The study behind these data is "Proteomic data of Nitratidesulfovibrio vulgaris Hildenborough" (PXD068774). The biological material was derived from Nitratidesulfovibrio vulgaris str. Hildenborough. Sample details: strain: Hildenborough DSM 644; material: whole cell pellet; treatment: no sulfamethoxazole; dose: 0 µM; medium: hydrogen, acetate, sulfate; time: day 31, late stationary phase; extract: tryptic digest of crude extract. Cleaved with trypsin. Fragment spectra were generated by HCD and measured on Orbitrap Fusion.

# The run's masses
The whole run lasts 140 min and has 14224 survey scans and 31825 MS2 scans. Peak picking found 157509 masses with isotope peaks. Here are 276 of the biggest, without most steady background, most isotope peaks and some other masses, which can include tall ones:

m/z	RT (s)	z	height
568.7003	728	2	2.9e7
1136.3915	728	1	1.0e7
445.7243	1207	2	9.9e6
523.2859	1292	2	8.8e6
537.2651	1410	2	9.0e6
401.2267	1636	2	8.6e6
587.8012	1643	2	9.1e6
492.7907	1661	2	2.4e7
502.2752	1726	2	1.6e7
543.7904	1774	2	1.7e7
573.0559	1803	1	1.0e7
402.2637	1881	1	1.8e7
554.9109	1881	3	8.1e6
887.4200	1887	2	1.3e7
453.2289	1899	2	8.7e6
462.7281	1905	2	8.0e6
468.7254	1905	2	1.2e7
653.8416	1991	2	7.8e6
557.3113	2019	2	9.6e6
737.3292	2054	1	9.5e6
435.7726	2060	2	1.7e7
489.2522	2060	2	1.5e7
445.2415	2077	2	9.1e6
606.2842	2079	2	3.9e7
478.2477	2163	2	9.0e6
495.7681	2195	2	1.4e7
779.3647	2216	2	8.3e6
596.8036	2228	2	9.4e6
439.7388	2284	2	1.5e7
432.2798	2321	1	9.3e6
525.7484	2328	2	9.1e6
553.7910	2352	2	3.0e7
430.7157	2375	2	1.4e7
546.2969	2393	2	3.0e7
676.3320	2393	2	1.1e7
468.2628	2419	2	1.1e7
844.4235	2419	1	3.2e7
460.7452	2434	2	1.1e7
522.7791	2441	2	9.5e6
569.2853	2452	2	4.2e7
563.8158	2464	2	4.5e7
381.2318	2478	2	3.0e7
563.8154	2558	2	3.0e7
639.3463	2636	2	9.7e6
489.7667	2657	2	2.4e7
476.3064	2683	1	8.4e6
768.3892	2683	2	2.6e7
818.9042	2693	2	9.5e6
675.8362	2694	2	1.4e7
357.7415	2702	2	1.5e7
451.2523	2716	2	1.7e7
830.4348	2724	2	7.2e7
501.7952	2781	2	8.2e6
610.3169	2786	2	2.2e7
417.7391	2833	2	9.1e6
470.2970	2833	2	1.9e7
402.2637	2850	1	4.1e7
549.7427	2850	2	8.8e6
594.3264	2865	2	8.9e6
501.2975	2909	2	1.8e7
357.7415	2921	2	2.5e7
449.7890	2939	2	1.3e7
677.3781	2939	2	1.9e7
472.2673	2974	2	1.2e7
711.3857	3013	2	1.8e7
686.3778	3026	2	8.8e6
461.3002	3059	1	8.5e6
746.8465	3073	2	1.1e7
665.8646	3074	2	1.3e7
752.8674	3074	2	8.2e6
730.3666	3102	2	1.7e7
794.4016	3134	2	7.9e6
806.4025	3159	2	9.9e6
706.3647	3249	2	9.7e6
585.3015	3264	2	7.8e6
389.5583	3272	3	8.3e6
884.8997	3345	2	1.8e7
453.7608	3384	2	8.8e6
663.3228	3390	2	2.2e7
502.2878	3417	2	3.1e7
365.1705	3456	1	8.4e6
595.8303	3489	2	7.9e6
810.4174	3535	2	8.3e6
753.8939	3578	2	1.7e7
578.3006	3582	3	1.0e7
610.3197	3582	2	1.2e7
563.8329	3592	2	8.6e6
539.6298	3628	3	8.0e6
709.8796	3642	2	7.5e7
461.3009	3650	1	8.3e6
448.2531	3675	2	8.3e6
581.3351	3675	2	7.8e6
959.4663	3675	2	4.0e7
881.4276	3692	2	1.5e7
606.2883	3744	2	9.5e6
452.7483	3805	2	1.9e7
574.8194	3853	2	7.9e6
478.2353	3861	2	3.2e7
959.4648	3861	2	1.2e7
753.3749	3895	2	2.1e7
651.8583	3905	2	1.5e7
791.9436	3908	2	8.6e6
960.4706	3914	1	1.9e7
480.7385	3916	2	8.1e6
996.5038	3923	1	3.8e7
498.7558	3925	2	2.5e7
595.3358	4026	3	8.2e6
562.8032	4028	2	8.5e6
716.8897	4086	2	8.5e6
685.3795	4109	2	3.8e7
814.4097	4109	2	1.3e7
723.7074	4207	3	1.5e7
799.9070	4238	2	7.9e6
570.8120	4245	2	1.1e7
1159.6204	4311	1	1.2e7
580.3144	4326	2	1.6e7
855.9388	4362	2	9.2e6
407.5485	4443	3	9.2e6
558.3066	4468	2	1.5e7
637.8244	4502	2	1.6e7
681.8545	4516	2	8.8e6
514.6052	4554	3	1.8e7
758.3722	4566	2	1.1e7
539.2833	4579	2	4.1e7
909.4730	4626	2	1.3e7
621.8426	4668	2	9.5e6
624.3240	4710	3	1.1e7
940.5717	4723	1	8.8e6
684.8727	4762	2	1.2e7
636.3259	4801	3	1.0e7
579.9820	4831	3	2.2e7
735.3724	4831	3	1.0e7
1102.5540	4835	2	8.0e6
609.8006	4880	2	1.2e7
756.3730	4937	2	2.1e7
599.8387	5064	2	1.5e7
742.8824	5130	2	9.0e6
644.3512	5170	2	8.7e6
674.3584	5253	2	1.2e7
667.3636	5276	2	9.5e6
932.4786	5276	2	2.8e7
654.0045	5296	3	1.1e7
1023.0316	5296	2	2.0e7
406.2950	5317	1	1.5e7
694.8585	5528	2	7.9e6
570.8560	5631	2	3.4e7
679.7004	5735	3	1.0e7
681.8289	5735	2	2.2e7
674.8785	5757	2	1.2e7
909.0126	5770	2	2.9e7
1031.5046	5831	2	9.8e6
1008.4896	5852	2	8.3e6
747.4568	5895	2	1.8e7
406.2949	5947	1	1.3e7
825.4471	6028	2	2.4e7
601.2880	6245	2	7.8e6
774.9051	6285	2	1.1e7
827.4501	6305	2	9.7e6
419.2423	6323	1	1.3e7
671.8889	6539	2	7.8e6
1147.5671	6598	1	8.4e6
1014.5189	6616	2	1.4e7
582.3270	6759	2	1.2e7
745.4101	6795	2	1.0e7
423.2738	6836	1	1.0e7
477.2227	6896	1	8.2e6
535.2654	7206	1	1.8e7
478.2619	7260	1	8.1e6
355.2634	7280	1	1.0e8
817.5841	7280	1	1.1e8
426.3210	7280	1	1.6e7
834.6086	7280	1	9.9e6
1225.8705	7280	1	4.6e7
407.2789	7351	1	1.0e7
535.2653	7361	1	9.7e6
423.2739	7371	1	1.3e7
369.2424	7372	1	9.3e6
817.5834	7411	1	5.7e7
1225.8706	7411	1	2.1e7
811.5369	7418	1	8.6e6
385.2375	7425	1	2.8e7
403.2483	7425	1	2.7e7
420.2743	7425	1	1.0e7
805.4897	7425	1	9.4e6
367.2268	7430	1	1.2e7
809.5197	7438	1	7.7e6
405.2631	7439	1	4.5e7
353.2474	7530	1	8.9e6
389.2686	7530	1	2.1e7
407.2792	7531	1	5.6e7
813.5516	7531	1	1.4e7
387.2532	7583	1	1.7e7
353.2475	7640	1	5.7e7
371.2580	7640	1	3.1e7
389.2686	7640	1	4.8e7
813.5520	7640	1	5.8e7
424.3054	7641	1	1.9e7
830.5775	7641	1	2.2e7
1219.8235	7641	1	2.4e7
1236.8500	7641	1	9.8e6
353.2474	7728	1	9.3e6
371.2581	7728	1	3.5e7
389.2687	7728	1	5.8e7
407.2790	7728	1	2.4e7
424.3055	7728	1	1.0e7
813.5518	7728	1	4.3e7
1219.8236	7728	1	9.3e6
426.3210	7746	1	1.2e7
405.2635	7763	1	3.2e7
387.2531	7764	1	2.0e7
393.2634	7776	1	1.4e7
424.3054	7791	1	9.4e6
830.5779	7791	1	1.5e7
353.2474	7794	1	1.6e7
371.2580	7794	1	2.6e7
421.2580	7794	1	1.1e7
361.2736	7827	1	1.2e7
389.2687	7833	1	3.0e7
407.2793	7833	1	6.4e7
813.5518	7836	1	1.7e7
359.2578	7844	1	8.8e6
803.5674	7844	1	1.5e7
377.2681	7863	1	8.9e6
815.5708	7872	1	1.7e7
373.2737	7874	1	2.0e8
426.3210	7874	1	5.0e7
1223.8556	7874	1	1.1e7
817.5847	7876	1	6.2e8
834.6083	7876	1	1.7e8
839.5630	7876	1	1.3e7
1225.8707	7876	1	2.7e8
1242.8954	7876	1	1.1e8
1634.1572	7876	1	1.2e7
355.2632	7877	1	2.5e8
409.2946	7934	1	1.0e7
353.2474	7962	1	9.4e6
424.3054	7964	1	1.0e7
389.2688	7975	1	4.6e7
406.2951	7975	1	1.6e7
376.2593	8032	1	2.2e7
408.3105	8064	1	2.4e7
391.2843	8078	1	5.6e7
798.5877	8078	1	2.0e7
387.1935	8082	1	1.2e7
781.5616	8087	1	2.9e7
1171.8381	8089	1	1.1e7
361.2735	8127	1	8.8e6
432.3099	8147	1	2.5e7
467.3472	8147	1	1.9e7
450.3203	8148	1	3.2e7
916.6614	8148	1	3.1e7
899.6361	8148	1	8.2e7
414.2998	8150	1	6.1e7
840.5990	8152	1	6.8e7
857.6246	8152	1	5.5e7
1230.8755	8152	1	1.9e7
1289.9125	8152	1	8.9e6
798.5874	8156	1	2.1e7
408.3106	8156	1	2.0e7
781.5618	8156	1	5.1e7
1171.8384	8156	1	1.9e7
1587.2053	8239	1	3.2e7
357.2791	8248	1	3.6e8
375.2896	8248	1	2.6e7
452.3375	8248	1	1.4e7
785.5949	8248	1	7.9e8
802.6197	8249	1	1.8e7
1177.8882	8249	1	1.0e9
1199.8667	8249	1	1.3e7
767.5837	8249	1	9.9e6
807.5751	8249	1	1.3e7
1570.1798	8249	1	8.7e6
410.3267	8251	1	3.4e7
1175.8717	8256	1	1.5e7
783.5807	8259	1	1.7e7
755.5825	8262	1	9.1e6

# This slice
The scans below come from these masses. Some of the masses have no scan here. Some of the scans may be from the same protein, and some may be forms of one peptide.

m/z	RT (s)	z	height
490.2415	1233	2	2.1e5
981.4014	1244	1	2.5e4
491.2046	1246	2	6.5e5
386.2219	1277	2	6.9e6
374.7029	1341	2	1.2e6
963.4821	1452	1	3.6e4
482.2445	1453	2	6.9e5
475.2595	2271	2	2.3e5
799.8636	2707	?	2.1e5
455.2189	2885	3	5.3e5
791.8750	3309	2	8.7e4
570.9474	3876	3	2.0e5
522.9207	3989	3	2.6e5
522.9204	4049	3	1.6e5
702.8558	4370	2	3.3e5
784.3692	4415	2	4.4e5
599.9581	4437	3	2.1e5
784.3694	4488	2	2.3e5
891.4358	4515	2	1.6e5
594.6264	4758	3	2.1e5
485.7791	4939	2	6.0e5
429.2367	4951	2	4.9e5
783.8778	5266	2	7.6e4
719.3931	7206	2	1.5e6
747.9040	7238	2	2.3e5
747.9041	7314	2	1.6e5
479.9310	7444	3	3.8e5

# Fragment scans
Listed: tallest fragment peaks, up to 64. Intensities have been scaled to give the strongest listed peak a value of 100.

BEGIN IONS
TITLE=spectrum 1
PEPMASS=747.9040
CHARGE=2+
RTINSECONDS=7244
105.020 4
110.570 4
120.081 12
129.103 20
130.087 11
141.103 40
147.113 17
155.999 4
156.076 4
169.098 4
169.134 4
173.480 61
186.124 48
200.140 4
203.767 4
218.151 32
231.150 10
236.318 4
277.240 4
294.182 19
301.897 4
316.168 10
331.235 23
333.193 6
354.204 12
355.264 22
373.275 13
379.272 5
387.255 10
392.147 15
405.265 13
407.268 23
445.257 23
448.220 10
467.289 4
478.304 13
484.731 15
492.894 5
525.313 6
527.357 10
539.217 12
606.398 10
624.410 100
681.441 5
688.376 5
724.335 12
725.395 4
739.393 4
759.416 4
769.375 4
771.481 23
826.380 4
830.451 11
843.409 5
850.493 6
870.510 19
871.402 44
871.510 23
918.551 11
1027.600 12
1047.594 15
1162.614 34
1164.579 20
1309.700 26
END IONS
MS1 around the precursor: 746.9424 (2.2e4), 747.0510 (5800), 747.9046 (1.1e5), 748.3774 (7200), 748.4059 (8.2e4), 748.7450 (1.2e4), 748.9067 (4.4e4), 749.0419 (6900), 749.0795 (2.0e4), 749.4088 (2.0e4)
Fragment ions: 120.08: imm. F, 129.10: y1-18, 130.09: y1-17, 147.11: y1, 186.12: b1, 200.14: y2-18, 218.15: y2, 294.18: internal PPV, 316.17: b2-17, 331.24: y3, 333.19: b2, 392.15: internal FDE, 407.27: internal PPVI, 448.22: b3, 478.30: internal PPVIA, 484.73: b7^2+, 527.36: y5, 539.22: internal FDEF, 624.41: y6, 724.34: b5, 739.39: parent-17^2+, 771.48: y7, 843.41: a6, 871.40: b6, 918.55: y8, 1047.59: y9, 1162.61: y10, 1164.58: b9
Interpretation: [Carbamidomethyl]-KFDEFFPPVIAK
Posterior probability: 0.70
Also possible: K[Carbamidomethyl]FDEFFPPVIAK (0.20)
From: Sulfite reductase, dissimilatory-type subunit beta (dsvB, P45575)

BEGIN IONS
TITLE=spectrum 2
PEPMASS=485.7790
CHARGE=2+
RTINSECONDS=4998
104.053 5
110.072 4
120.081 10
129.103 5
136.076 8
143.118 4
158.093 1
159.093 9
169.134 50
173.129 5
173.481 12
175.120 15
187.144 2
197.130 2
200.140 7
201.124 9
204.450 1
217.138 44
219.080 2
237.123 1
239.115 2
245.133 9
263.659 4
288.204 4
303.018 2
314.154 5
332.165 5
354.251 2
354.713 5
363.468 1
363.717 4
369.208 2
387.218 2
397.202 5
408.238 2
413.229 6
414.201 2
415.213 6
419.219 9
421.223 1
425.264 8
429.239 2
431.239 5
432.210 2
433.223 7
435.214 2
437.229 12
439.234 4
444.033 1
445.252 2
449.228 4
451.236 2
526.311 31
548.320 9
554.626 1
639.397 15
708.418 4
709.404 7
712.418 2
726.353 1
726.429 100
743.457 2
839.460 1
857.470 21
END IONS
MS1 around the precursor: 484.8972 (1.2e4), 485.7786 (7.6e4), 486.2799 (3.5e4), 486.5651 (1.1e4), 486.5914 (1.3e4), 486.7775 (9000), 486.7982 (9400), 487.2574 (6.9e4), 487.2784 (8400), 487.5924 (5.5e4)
Fragment ions: 104.05: imm. M, 110.07: imm. H, 158.09: y1-17, 173.13: internal SI-28, 175.12: y1, 201.12: internal SI, 217.14: a2, 219.08: internal MS, 239.12: internal TH, 245.13: b2, 263.66: y4^2+, 288.20: y2, 314.15: b3-18, 332.17: b3, 354.71: y6-18^2+, 363.72: y6^2+, 408.24: y3-17, 425.26: y3, 429.24: y7^2+, 439.23: internal SITH, 445.25: b4, 526.31: y4, 639.40: y5, 708.42: y6-18, 709.40: y6-17, 726.43: y6, 839.46: y7-18, 857.47: y7
Interpretation: LMSITHIR
Posterior probability: 0.99
From: Sulfite reductase, dissimilatory-type subunit beta (dsvB, P45575)

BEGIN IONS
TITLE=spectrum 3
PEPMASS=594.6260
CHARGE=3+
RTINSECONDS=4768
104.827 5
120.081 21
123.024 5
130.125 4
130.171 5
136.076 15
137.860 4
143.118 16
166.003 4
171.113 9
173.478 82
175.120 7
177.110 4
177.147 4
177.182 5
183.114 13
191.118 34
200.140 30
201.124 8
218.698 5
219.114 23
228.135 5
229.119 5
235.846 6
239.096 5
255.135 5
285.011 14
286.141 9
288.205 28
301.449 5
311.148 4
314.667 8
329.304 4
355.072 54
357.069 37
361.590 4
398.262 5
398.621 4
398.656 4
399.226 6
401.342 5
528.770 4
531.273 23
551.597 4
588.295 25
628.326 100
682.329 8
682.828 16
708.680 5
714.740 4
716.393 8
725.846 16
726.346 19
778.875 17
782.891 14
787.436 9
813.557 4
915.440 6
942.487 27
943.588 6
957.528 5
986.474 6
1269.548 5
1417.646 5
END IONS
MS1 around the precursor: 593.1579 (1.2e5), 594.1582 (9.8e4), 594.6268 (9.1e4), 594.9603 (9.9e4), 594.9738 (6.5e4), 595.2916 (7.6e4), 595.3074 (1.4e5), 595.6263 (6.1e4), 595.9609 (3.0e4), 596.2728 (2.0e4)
Fragment ions: 120.08: imm. F, 136.08: imm. Y, 175.12: y1, 191.12: a2, 219.11: b2, 286.14: y5-17^2+, 528.77: y9^2+, 588.30: y5, 682.33: y12^2+, 716.39: y6, 725.85: y13^2+, 726.35: b7, 942.49: y8
Interpretation: AFISSGYNPEKPMANR
Posterior probability: 0.99
From: Sulfite reductase, dissimilatory-type subunit beta (dsvB, P45575)
Further peaks fit a co-eluting peptide: GLDLVEVAATADPPVC[Carbamidomethyl]R, charge 3, m/z 594.97; its peaks: 171.11: b2, 399.23: b4, 531.27: y4, 628.33: y5, 915.44: y8, 986.47: y9

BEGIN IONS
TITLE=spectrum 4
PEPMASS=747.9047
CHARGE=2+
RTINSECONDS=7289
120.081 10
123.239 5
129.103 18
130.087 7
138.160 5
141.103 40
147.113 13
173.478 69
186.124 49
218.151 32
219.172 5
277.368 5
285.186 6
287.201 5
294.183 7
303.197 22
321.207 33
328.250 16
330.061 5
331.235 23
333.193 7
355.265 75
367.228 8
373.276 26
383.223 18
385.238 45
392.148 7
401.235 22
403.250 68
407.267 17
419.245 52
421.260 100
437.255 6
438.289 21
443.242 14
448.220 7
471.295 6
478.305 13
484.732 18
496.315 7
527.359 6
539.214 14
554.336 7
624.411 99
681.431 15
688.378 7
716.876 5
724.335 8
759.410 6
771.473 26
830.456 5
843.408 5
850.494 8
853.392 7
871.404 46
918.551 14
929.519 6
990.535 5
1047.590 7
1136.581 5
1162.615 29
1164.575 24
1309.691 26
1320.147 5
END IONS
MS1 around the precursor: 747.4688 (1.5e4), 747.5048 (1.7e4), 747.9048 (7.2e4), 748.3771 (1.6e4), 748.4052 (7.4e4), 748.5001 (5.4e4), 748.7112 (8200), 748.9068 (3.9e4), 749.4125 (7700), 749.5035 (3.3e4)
Fragment ions: 120.08: imm. F, 129.10: y1-18, 130.09: y1-17, 147.11: y1, 218.15: y2, 294.18: internal PPV, 331.24: y3, 333.19: b2, 392.15: internal FDE, 407.27: internal PPVI, 448.22: b3, 478.31: internal PPVIA, 484.73: b7^2+, 527.36: y5, 539.21: internal FDEF, 624.41: y6, 724.34: b5, 771.47: y7, 843.41: a6, 853.39: b6-18, 871.40: b6, 918.55: y8, 1047.59: y9, 1136.58: a9, 1162.62: y10, 1164.58: b9, 1309.69: y11
Interpretation: K[Carbamidomethyl]FDEFFPPVIAK
Posterior probability: 0.45
Also possible: [Carbamidomethyl]-KFDEFFPPVIAK (0.45)
From: Sulfite reductase, dissimilatory-type subunit beta (dsvB, P45575)

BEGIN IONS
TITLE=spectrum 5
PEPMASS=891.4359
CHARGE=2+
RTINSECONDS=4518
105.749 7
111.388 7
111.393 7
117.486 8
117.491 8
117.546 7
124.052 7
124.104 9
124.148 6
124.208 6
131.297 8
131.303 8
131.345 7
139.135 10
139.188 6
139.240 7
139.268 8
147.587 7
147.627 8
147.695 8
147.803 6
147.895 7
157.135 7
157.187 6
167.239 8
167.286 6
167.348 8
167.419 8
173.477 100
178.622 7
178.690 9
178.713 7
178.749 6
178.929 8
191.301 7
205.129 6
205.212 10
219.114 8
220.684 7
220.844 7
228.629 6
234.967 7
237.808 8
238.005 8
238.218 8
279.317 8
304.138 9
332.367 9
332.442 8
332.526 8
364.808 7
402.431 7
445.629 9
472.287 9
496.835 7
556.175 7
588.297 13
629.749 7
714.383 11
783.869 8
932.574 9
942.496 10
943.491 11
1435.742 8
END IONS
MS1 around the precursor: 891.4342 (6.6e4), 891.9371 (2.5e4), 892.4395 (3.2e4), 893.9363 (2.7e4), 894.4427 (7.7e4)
Same neutral mass as scan 3, at another charge, but 4 min earlier. Recurring here: scan 3's b2, y5 and y8.
Fragment ions: 219.11: b2, 588.30: y5, 942.50: y8
Interpretation: AFISSGYNPEKPMANR
Posterior probability: 0.60
Also possible: anything else (0.40)
From: Sulfite reductase, dissimilatory-type subunit beta (dsvB, P45575), if the peptide is right

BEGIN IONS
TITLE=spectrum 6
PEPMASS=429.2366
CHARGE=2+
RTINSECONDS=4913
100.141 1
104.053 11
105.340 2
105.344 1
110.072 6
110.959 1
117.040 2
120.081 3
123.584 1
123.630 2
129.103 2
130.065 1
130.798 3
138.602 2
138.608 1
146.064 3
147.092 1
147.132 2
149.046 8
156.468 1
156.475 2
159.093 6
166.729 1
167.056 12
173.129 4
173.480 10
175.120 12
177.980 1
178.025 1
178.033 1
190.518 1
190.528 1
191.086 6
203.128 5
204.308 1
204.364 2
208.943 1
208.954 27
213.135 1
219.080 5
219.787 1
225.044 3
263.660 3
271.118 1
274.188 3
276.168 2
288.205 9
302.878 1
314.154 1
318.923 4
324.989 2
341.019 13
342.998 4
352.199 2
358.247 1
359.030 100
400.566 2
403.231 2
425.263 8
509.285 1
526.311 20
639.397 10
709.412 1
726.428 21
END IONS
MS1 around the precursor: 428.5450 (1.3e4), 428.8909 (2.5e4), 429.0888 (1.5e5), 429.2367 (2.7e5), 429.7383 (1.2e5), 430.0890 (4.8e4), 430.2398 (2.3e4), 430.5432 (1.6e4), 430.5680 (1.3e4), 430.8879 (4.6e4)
Against scan 2, the neutral mass is about 113.08 Da lighter. Shared peaks include that scan's y1, y2, y3, y4, y4^2+, y5 and y6. Shifted by that mass: scan 2's b3 to 219.08 (b2 here).
Fragment ions: 104.05: imm. M, 110.07: imm. H, 175.12: y1, 191.09: a2, 219.08: b2, 263.66: y4^2+, 288.21: y2, 314.15: b3-18, 352.20: internal ITH, 425.26: y3, 509.29: y4-17, 526.31: y4, 639.40: y5, 726.43: y6
Interpretation: MSITHIR
Posterior probability: 0.99
From: Sulfite reductase, dissimilatory-type subunit beta (dsvB, P45575)

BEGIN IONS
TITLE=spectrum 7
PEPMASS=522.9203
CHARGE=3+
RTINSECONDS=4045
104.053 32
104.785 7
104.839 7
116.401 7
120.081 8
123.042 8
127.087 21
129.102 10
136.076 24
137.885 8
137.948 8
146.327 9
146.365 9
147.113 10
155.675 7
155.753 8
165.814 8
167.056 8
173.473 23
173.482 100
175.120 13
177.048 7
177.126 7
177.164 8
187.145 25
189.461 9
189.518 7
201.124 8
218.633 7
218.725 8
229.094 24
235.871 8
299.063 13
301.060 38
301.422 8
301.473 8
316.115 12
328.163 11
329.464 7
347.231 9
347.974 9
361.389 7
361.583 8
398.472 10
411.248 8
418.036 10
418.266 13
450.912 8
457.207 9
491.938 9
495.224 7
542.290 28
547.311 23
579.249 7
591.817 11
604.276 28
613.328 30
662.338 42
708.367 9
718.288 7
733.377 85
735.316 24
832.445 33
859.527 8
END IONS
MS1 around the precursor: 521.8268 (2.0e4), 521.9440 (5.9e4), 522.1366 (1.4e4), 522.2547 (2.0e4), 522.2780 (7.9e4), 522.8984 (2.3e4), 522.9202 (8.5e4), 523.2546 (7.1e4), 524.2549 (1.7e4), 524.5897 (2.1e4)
Fragment ions: 104.05: imm. M, 120.08: imm. F, 129.10: y1-18, 147.11: y1, 201.12: y4-17^2+, 229.09: b2, 316.12: internal ADE, 328.16: b3, 347.23: y3, 418.27: y4, 457.21: b4, 547.31: y5, 604.28: b5, 662.34: y6, 718.29: b6-17, 733.38: y7, 735.32: b6, 832.45: y8
Interpretation: NNVEFMVADEASLK
Posterior probability: 0.99
From: Sulfite reductase, dissimilatory-type subunit beta (dsvB, P45575)

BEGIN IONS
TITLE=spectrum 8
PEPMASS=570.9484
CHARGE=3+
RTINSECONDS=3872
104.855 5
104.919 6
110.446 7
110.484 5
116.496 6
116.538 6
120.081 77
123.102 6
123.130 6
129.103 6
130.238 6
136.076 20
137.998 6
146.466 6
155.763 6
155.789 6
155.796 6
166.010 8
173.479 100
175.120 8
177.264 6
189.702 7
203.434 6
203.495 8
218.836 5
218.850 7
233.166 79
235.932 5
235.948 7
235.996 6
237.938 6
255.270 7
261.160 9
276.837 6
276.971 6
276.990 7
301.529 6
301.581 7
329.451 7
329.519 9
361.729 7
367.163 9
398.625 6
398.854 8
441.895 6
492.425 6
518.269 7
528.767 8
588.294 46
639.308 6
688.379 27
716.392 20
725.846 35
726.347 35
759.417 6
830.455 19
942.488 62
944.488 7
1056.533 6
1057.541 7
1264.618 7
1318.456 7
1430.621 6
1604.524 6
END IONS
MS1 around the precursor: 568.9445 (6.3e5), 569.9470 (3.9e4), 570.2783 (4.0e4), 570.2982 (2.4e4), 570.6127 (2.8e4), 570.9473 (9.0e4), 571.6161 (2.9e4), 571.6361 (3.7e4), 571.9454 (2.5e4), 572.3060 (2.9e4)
Against scan 3, the neutral mass is about 71.03 Da lighter. Shared peaks include scan 3's y1, y5, y6, y8, y9^2+ and y13^2+.
Fragment ions: 120.08: imm. F, 136.08: imm. Y, 175.12: y1, 233.17: a2, 261.16: b2, 528.77: y9^2+, 588.29: y5, 716.39: y6, 725.85: y13^2+, 726.35: y13^2+ isotope, 942.49: y8, 1056.53: y9, 1057.54: y9 isotope
Interpretation: FISSGYNPEKPMANR
Posterior probability: 0.85
Also possible: anything else (0.15)
From: Sulfite reductase, dissimilatory-type subunit beta (dsvB, P45575)

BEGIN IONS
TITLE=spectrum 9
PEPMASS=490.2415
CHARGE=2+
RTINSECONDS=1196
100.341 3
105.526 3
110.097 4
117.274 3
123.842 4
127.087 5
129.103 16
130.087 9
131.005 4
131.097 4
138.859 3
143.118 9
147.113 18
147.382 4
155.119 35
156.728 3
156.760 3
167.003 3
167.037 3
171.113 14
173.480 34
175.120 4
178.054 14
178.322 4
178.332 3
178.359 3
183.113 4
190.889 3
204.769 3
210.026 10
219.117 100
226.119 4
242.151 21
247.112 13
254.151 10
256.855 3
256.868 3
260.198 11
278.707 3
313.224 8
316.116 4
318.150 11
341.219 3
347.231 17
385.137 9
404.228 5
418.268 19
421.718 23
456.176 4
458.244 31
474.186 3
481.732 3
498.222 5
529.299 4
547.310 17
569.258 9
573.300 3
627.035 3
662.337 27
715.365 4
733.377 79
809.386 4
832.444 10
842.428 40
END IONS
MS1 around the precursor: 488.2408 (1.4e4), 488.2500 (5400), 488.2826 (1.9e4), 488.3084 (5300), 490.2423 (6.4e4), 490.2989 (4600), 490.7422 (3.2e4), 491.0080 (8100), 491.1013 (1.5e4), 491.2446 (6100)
Against scan 7, the neutral mass is about 587.27 Da lighter. The peaks in common include that scan's y1, y3, y4, y5, y6, y7 and y8.
Fragment ions: 129.10: y1-18, 130.09: y1-17, 143.12: internal VA-28, 147.11: y1, 171.11: internal VA, 183.11: b2-64, 219.12: a2, 247.11: b2, 254.15: b3-64, 260.20: y2, 316.12: internal ADE, 318.15: b3, 347.23: y3, 418.27: y4, 458.24: parent-64^2+, 481.73: parent-17^2+, 498.22: b5-64, 529.30: y5-18, 547.31: y5, 569.26: b6-64, 662.34: y6, 715.37: y7-18, 733.38: y7, 832.44: y8
Interpretation: M[Oxidation]VADEASLK
Posterior probability: 0.99
From: Sulfite reductase, dissimilatory-type subunit beta (dsvB, P45575)

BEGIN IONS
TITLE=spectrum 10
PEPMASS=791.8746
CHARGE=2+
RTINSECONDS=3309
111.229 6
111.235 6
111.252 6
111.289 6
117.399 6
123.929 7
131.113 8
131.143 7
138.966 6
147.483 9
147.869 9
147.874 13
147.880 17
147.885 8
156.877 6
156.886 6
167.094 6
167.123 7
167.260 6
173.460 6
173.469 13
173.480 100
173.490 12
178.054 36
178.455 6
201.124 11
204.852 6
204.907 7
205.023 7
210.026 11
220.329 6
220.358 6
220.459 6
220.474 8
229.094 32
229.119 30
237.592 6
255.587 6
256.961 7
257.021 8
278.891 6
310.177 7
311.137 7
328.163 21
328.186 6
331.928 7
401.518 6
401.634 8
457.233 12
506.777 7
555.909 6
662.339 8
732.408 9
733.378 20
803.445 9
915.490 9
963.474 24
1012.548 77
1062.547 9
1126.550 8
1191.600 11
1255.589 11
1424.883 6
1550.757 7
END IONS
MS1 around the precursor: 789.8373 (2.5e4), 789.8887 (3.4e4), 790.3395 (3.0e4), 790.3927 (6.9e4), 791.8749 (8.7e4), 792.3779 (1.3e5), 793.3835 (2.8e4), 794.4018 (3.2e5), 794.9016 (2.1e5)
Against scan 7, this peptide measures about 16.00 Da heavier. Recurring here: scan 7's b2, b3, y6 and y7.
Fragment ions: 229.09: b2, 311.14: b3-17, 328.16: b3, 662.34: y6, 733.38: y7, 1062.55: y10-64, 1126.55: y10, 1191.60: y11-64, 1255.59: y11
Interpretation: NNVEFM[Oxidation]VADEASLK
Posterior probability: 0.90
From: Sulfite reductase, dissimilatory-type subunit beta (dsvB, P45575)

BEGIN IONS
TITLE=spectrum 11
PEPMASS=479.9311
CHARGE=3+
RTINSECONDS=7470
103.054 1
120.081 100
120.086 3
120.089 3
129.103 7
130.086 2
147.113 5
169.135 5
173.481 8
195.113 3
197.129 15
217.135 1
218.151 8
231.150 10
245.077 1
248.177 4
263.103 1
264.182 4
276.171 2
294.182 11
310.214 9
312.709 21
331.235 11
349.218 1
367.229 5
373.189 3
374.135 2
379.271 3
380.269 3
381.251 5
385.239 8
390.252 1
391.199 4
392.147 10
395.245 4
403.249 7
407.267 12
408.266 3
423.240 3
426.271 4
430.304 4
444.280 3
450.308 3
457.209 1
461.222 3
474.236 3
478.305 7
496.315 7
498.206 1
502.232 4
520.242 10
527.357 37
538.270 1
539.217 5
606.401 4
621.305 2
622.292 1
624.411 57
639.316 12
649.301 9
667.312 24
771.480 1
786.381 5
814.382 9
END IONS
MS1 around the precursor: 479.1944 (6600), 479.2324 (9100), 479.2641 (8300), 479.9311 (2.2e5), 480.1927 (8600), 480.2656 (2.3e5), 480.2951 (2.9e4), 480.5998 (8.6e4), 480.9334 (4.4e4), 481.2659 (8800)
Fragment ions: 120.08: imm. F, 129.10: y1-18, 130.09: y1-17, 147.11: y1, 169.14: internal PV-28, 195.11: internal PP, 197.13: internal PV, 218.15: y2, 245.08: internal DE, 248.18: a2, 263.10: internal FD, 264.18: y5^2+, 276.17: b2, 294.18: internal PPV, 310.21: internal PVI, 312.71: y6^2+, 331.24: y3, 373.19: b3-18, 374.14: internal FDE-18, 381.25: internal PVIA, 391.20: b3, 392.15: internal FDE, 407.27: internal PPVI, 430.30: y4, 478.31: internal PPVIA, 502.23: b4-18, 520.24: b4, 527.36: y5, 539.22: internal FDEF, 624.41: y6, 639.32: a5, 649.30: b5-18, 667.31: b5, 771.48: y7, 786.38: a6, 814.38: b6
Interpretation: KFDEFFPPVIAK
Posterior probability: 0.99
From: Sulfite reductase, dissimilatory-type subunit beta (dsvB, P45575)

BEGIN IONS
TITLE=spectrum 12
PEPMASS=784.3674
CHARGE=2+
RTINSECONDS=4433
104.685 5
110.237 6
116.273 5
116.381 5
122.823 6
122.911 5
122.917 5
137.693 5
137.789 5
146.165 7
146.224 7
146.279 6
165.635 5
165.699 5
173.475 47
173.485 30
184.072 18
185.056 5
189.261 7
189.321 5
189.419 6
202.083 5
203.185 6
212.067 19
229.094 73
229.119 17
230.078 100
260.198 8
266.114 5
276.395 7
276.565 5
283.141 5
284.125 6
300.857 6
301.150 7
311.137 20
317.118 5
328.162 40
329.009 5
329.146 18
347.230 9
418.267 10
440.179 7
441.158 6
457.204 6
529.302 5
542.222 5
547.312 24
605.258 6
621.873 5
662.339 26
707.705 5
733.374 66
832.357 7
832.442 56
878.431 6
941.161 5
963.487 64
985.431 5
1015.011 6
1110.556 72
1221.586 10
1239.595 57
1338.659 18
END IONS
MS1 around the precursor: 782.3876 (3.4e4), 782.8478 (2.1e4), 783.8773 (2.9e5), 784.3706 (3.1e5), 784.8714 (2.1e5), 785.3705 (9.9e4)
Compared with scan 7, this peptide measures about 0.98 Da heavier. Shared peaks include that scan's y3, y4, y5, y6, y7 and y8. Shifted by that mass: scan 7's b2 to 230.08, b3 to 329.15, b5 to 605.26.
Fragment ions: 202.08: a2, 212.07: b2-18, 229.12: internal VE, 230.08: b2, 260.20: y2, 301.15: a3, 311.14: b3-18, 329.15: b3, 347.23: y3, 418.27: y4, 440.18: b4-18, 529.30: y5-18, 547.31: y5, 605.26: b5, 662.34: y6, 733.37: y7, 832.44: y8, 963.49: y9, 1110.56: y10, 1221.59: y11-18, 1239.60: y11, 1338.66: y12
Interpretation: NN[Deamidated]VEFMVADEASLK
Posterior probability: 0.65
Also possible: N[Deamidated]NVEFMVADEASLK (0.30)
From: Sulfite reductase, dissimilatory-type subunit beta (dsvB, P45575)

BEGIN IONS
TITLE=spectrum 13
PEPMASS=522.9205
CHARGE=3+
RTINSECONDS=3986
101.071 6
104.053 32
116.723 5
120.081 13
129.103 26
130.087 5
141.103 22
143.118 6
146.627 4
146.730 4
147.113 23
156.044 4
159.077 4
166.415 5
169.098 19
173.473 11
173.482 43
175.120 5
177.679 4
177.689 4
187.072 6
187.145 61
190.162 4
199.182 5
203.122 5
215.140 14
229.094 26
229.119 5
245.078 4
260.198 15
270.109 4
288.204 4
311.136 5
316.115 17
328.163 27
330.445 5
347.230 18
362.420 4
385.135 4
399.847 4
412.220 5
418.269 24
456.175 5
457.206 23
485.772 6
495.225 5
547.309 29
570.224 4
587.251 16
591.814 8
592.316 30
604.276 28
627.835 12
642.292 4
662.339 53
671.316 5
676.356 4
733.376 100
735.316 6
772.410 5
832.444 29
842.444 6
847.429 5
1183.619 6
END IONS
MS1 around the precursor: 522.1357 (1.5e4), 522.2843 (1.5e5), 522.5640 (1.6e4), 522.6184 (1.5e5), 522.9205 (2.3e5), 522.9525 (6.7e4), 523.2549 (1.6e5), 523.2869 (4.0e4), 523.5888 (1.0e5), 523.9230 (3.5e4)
Same precursor as scan 7. The peaks in common include that scan's b6, y1, y3, y4, y5, y6, y7 and y8.
Fragment ions: 104.05: imm. M, 120.08: imm. F, 129.10: y1-18, 130.09: y1-17, 147.11: y1, 159.08: internal AS, 187.07: internal AD, 229.09: b2, 229.12: internal VE, 245.08: internal DE, 260.20: y2, 311.14: b3-17, 316.12: internal ADE, 328.16: b3, 347.23: y3, 418.27: y4, 457.21: b4, 547.31: y5, 587.25: b5-17, 604.28: b5, 662.34: y6, 733.38: y7, 735.32: b6, 832.44: y8
Interpretation: NNVEFMVADEASLK
Posterior probability: 0.99
From: Sulfite reductase, dissimilatory-type subunit beta (dsvB, P45575)

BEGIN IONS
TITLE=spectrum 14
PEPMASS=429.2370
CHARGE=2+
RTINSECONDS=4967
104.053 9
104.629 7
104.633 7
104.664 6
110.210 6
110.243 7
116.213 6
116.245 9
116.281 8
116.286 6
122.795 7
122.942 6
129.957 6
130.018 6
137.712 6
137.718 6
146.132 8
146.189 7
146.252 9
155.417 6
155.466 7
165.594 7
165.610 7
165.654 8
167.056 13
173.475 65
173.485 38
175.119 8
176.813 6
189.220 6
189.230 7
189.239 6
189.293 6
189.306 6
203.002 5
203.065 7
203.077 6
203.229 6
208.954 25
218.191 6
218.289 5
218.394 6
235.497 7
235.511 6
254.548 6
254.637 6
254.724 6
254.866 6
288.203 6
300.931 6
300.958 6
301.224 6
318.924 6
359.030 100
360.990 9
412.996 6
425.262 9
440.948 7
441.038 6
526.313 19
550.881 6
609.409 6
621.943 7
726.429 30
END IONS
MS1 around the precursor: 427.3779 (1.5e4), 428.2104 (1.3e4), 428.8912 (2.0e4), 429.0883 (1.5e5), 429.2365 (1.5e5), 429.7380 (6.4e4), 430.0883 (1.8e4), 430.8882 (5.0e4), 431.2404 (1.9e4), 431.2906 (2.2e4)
Same precursor as scan 6. Recurring here: scan 6's y1, y2, y3, y4 and y6.
Fragment ions: 104.05: imm. M, 175.12: y1, 288.20: y2, 425.26: y3, 526.31: y4, 726.43: y6
Interpretation: MSITHIR
Posterior probability: 0.80
Also possible: anything else (0.20)
From: Sulfite reductase, dissimilatory-type subunit beta (dsvB, P45575), if the peptide is right

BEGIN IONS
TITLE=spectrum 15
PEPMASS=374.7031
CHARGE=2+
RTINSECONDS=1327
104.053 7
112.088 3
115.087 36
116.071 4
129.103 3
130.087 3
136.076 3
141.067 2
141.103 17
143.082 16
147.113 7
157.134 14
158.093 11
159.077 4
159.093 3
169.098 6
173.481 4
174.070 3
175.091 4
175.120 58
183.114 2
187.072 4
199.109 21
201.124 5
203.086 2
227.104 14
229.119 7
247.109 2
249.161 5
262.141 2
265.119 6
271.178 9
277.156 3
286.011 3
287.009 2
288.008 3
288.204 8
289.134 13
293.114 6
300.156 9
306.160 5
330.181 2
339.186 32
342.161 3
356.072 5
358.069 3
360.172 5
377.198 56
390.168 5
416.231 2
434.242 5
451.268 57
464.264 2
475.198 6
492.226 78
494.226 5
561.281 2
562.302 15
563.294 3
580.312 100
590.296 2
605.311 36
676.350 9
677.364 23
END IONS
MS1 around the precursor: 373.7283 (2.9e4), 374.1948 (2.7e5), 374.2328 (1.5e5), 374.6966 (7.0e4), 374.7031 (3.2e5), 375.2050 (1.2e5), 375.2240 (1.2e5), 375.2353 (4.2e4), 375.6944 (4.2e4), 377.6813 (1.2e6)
Fragment ions: -
Interpretation: unknown

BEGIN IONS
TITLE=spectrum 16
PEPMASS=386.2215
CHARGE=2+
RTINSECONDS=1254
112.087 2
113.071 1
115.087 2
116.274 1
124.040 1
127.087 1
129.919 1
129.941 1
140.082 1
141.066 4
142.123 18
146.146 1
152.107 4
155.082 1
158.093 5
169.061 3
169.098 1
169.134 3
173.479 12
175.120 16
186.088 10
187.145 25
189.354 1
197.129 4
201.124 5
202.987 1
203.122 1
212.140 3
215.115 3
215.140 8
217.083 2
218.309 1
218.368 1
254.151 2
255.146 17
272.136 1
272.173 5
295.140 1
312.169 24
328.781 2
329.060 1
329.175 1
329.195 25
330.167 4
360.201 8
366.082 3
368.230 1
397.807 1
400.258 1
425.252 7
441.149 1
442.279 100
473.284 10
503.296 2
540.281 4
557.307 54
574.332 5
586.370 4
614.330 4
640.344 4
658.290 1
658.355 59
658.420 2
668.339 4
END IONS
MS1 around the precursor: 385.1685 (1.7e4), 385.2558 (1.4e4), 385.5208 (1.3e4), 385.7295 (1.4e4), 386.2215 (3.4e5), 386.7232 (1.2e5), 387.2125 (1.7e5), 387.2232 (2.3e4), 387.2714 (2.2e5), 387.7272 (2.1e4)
Fragment ions: 112.09: imm. R-17, 127.09: internal GP-28, 155.08: internal GP, 158.09: y1-17, 175.12: y1, 187.15: a2, 197.13: b2-18, 215.14: b2, 217.08: internal TD, 255.15: y2-17, 272.17: y2, 312.17: y3-17, 329.20: y3, 330.17: b3, 425.25: y4-17, 442.28: y4, 540.28: y5-17, 557.31: y5, 640.34: y6-18, 658.36: y6
Interpretation: ITDIGPR
Posterior probability: 0.99
From: Sulfite reductase, dissimilatory-type subunit beta (dsvB, P45575)

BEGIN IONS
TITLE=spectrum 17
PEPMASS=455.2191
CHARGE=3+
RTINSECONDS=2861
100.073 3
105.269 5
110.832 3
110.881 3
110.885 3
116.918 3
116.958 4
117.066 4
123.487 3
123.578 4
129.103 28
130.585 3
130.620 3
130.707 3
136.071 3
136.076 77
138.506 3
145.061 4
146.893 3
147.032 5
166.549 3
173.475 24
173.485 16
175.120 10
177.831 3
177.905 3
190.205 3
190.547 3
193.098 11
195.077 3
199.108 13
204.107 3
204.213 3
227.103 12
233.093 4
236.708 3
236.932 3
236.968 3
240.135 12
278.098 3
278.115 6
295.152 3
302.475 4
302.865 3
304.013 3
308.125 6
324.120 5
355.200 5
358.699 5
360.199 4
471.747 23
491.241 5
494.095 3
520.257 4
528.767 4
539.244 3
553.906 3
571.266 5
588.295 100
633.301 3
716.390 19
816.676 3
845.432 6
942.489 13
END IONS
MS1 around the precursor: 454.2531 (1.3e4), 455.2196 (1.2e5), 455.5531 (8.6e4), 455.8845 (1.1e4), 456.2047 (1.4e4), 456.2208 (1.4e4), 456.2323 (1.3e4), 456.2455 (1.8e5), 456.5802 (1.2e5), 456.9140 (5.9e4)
Relative to scan 8, this peptide measures about 347.19 Da lighter. Shared peaks include that scan's y1, y5, y6, y8 and y9^2+.
Fragment ions: 117.07: a2, 136.08: imm. Y, 145.06: b2, 175.12: y1, 199.11: internal PE-28, 227.10: internal PE, 278.12: internal YN, 308.13: b3, 355.20: internal PEK, 358.70: y6^2+, 360.20: y3, 471.75: y8^2+, 491.24: y4, 520.26: y9-17^2+, 528.77: y9^2+, 571.27: y5-17, 588.30: y5, 716.39: y6, 845.43: y7, 942.49: y8
Interpretation: SGYNPEKPMANR
Posterior probability: 0.99
From: Sulfite reductase, dissimilatory-type subunit beta (dsvB, P45575)

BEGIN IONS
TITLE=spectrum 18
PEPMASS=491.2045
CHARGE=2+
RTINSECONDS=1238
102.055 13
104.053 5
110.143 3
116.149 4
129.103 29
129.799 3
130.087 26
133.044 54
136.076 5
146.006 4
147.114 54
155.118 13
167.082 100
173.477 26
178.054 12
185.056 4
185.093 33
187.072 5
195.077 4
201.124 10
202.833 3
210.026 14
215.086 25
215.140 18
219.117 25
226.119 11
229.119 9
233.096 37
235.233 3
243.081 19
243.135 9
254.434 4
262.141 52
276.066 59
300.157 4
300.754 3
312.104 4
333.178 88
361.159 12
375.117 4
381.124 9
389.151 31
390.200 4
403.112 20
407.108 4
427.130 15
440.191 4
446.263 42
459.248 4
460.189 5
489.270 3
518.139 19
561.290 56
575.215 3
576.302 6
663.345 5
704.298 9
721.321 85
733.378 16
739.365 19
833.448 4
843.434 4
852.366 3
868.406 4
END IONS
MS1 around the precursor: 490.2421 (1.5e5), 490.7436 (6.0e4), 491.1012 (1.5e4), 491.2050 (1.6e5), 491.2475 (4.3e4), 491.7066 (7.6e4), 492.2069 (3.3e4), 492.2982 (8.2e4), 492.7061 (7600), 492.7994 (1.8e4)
Fragment ions: 102.06: a1, 104.05: imm. M, 129.10: y1-18, 130.09: y1-17, 133.04: imm. C(cam), 147.11: y1, 187.07: internal AD, 201.12: internal DI-28, 229.12: internal DI, 233.10: a2, 243.08: b2-18, 262.14: y2, 276.07: internal C[Carbamidomethyl]D, 300.16: internal DIA, 333.18: y3, 389.15: internal C[Carbamidomethyl]DI, 403.11: b3-18, 407.11: internal MC[Carbamidomethyl]D, 446.26: y4, 460.19: internal C[Carbamidomethyl]DIA, 518.14: b4-18, 561.29: y5, 704.30: y6-17, 721.32: y6, 852.37: y7
Interpretation: EMC[Carbamidomethyl]DIADK
Posterior probability: 0.99
From: Sulfite reductase, dissimilatory-type subunit beta (dsvB, P45575)

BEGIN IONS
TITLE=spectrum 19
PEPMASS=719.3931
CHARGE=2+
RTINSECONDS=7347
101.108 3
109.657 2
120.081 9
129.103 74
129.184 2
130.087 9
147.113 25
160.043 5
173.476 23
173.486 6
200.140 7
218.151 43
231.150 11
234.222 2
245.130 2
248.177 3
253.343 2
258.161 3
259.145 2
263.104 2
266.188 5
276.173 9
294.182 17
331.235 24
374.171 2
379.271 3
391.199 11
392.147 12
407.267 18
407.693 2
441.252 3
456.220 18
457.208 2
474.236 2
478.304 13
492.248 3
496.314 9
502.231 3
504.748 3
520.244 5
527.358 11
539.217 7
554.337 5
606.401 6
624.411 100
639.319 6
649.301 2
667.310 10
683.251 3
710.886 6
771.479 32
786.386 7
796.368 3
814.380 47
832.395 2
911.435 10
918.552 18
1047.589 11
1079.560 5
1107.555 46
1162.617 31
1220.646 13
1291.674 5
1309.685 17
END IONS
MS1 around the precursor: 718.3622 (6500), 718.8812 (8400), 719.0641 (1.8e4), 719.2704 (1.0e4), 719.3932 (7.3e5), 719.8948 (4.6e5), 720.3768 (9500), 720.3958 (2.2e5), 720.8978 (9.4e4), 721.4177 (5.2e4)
The same neutral mass as scan 11, at another charge, but 2 min earlier. Shared peaks include that scan's b5, b6, y1, y2, y3, y5, y6 and y7.
Fragment ions: 101.11: a1, 120.08: imm. F, 129.10: y1-18, 130.09: y1-17, 147.11: y1, 200.14: y2-18, 218.15: y2, 245.13: internal FP, 248.18: a2, 258.16: b2-18, 259.15: b2-17, 263.10: internal FD, 276.17: b2, 294.18: internal PPV, 331.24: y3, 374.17: b3-17, 391.20: b3, 392.15: internal FDE, 407.27: internal PPVI, 407.69: b6^2+, 441.25: internal FPPV, 456.22: b7^2+, 478.30: internal PPVIA, 492.25: a4, 502.23: b4-18, 504.75: b8^2+, 520.24: b4, 527.36: y5, 539.22: internal FDEF, 624.41: y6, 639.32: a5, 649.30: b5-18, 667.31: b5, 710.89: parent-17^2+, 771.48: y7, 786.39: a6, 796.37: b6-18, 814.38: b6, 911.44: b7, 918.55: y8, 1047.59: y9, 1079.56: a9, 1107.56: b9, 1162.62: y10, 1220.65: b10, 1291.67: b11, 1309.69: y11
Interpretation: KFDEFFPPVIAK
Posterior probability: 0.99
From: Sulfite reductase, dissimilatory-type subunit beta (dsvB, P45575)

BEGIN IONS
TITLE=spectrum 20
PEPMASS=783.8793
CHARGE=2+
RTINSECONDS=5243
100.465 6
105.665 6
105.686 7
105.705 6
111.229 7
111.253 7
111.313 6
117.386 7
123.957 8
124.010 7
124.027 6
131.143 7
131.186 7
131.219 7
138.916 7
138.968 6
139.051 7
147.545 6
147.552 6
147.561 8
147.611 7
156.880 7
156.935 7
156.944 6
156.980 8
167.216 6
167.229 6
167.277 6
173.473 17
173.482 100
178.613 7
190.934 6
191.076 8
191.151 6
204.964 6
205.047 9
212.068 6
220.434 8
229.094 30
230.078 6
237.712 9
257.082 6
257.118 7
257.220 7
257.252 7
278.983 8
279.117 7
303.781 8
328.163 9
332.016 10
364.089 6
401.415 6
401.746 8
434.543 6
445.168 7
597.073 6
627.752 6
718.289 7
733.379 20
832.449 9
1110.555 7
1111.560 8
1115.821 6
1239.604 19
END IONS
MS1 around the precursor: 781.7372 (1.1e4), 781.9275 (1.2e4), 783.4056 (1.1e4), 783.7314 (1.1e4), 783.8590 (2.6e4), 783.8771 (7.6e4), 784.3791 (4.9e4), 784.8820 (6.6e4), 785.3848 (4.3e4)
Same neutral mass as scan 13, in a different charge state, but 21 min later. The peaks in common include scan 13's b2, b3, y7 and y8.
Fragment ions: 212.07: b2-17, 229.09: b2, 328.16: b3, 718.29: b6-17, 733.38: y7, 832.45: y8, 1110.56: y10, 1111.56: y10 isotope, 1239.60: y11
Interpretation: NNVEFMVADEASLK
Posterior probability: 0.90
From: Sulfite reductase, dissimilatory-type subunit beta (dsvB, P45575)

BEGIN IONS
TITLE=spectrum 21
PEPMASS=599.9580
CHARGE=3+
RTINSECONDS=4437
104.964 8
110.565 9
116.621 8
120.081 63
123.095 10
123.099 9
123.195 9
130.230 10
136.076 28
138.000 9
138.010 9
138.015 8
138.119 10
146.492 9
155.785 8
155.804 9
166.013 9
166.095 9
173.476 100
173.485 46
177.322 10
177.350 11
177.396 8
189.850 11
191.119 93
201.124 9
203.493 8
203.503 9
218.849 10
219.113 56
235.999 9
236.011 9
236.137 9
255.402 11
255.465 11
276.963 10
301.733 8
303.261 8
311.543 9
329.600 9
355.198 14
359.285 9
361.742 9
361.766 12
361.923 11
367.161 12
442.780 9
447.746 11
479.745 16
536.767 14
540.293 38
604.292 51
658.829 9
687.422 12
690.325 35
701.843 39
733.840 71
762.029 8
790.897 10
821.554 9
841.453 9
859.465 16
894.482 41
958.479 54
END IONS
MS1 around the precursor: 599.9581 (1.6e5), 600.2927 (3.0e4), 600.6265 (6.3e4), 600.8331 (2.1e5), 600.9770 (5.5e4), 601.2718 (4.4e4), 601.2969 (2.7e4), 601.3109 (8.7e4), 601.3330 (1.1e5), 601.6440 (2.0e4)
Compared with scan 3, the neutral mass is about 16.00 Da heavier. Shared peaks include that scan's b2. Shifted by that mass, divided by the ion's charge: scan 3's y5 to 604.29, y8 to 958.48, y9^2+ to 536.77, y12^2+ to 690.33, y13^2+ to 733.84.
Fragment ions: 120.08: imm. F, 136.08: imm. Y, 191.12: a2, 219.11: b2, 355.20: internal PEK, 447.75: y8-64^2+, 479.75: y8^2+, 536.77: y9^2+, 540.29: y5-64, 604.29: y5, 690.33: y12^2+, 701.84: y13-64^2+, 733.84: y13^2+, 894.48: y8-64, 958.48: y8
Interpretation: AFISSGYNPEKPM[Oxidation]ANR
Posterior probability: 0.90
From: Sulfite reductase, dissimilatory-type subunit beta (dsvB, P45575)

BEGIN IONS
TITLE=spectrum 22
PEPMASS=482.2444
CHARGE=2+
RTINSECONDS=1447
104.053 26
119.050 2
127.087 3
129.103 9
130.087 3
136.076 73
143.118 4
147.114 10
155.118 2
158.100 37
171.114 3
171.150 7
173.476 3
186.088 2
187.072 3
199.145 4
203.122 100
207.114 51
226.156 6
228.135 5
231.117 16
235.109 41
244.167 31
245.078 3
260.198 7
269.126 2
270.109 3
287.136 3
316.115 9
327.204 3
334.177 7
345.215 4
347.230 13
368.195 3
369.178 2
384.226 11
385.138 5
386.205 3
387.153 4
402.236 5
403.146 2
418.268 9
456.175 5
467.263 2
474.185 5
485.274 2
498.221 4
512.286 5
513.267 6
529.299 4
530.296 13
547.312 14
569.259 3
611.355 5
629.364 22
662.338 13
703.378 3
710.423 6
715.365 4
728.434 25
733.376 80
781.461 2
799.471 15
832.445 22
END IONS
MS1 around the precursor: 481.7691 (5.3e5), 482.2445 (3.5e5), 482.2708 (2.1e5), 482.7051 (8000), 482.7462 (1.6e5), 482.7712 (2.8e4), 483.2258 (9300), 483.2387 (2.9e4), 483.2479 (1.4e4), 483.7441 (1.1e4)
Compared with scan 9, this peptide measures about 15.99 Da lighter. The peaks in common include scan 9's y1, y2, y3, y4, y5, y6, y7 and y8. Shifted by that mass: that scan's b2 to 231.12.
Fragment ions: 104.05: imm. M, 129.10: y1-18, 130.09: y1-17, 147.11: y1, 203.12: a2, 231.12: b2, 260.20: y2, 316.12: internal ADE, 347.23: y3, 387.15: internal ADEA, 403.15: internal DEAS, 418.27: y4, 529.30: y5-18, 547.31: y5, 662.34: y6, 715.37: y7-18, 733.38: y7, 832.45: y8
Interpretation: MVADEASLK
Posterior probability: 0.99
From: Sulfite reductase, dissimilatory-type subunit beta (dsvB, P45575)

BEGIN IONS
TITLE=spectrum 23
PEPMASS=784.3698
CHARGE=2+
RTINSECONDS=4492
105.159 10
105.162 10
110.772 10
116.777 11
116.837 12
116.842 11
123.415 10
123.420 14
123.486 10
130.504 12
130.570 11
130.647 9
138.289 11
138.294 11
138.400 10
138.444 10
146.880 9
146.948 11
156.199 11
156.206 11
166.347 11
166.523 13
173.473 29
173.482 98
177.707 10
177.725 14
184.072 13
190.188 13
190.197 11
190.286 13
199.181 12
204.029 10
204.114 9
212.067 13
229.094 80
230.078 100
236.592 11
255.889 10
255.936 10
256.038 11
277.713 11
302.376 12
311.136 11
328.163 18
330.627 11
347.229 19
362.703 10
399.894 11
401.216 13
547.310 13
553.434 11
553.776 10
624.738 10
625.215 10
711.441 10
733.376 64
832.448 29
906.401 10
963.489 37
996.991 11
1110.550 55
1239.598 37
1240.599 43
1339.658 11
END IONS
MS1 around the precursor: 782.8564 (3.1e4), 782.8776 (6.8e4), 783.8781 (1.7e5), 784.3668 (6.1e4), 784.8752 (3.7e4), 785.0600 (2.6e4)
Fragment ions: -
Interpretation: unassigned

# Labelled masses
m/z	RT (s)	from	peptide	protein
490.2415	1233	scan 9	M[Oxidation]VADEASLK	dsvB
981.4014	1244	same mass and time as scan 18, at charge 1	EMC[Carbamidomethyl]DIADK	dsvB
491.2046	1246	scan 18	EMC[Carbamidomethyl]DIADK	dsvB
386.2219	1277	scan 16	ITDIGPR	dsvB
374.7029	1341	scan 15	unknown	-
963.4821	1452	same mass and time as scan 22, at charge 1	MVADEASLK	dsvB
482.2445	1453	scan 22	MVADEASLK	dsvB
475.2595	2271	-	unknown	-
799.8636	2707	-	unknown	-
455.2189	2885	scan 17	SGYNPEKPMANR	dsvB
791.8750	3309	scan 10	NNVEFM[Oxidation]VADEASLK	dsvB
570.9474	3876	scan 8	FISSGYNPEKPMANR	dsvB
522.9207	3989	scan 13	NNVEFMVADEASLK	dsvB
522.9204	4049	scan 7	NNVEFMVADEASLK	dsvB
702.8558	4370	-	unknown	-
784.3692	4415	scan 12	NN[Deamidated]VEFMVADEASLK (site uncertain)	dsvB
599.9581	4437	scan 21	AFISSGYNPEKPM[Oxidation]ANR	dsvB
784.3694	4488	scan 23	unknown	-
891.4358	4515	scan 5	AFISSGYNPEKPMANR (uncertain)	dsvB, if the peptide is right
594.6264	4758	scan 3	AFISSGYNPEKPMANR	dsvB
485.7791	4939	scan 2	LMSITHIR	dsvB
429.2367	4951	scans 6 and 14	MSITHIR	dsvB
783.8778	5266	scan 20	NNVEFMVADEASLK	dsvB
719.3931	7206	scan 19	KFDEFFPPVIAK	dsvB
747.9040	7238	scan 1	[Carbamidomethyl]-KFDEFFPPVIAK (site uncertain)	dsvB
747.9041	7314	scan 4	K[Carbamidomethyl]FDEFFPPVIAK (site uncertain)	dsvB
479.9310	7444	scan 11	KFDEFFPPVIAK	dsvB

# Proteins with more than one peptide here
- Scans 1, 2, 3, 4, 6, 7, 8, 9, 10, 11, 12, 13, 16, 17, 18, 19, 20, 21 and 22: 10 peptides of Sulfite reductase, dissimilatory-type subunit beta (dsvB, P45575). These scans cover residues 2-36, 72-87 and 99-112 of its 381 residues. Scans 5 and 14 may belong here too.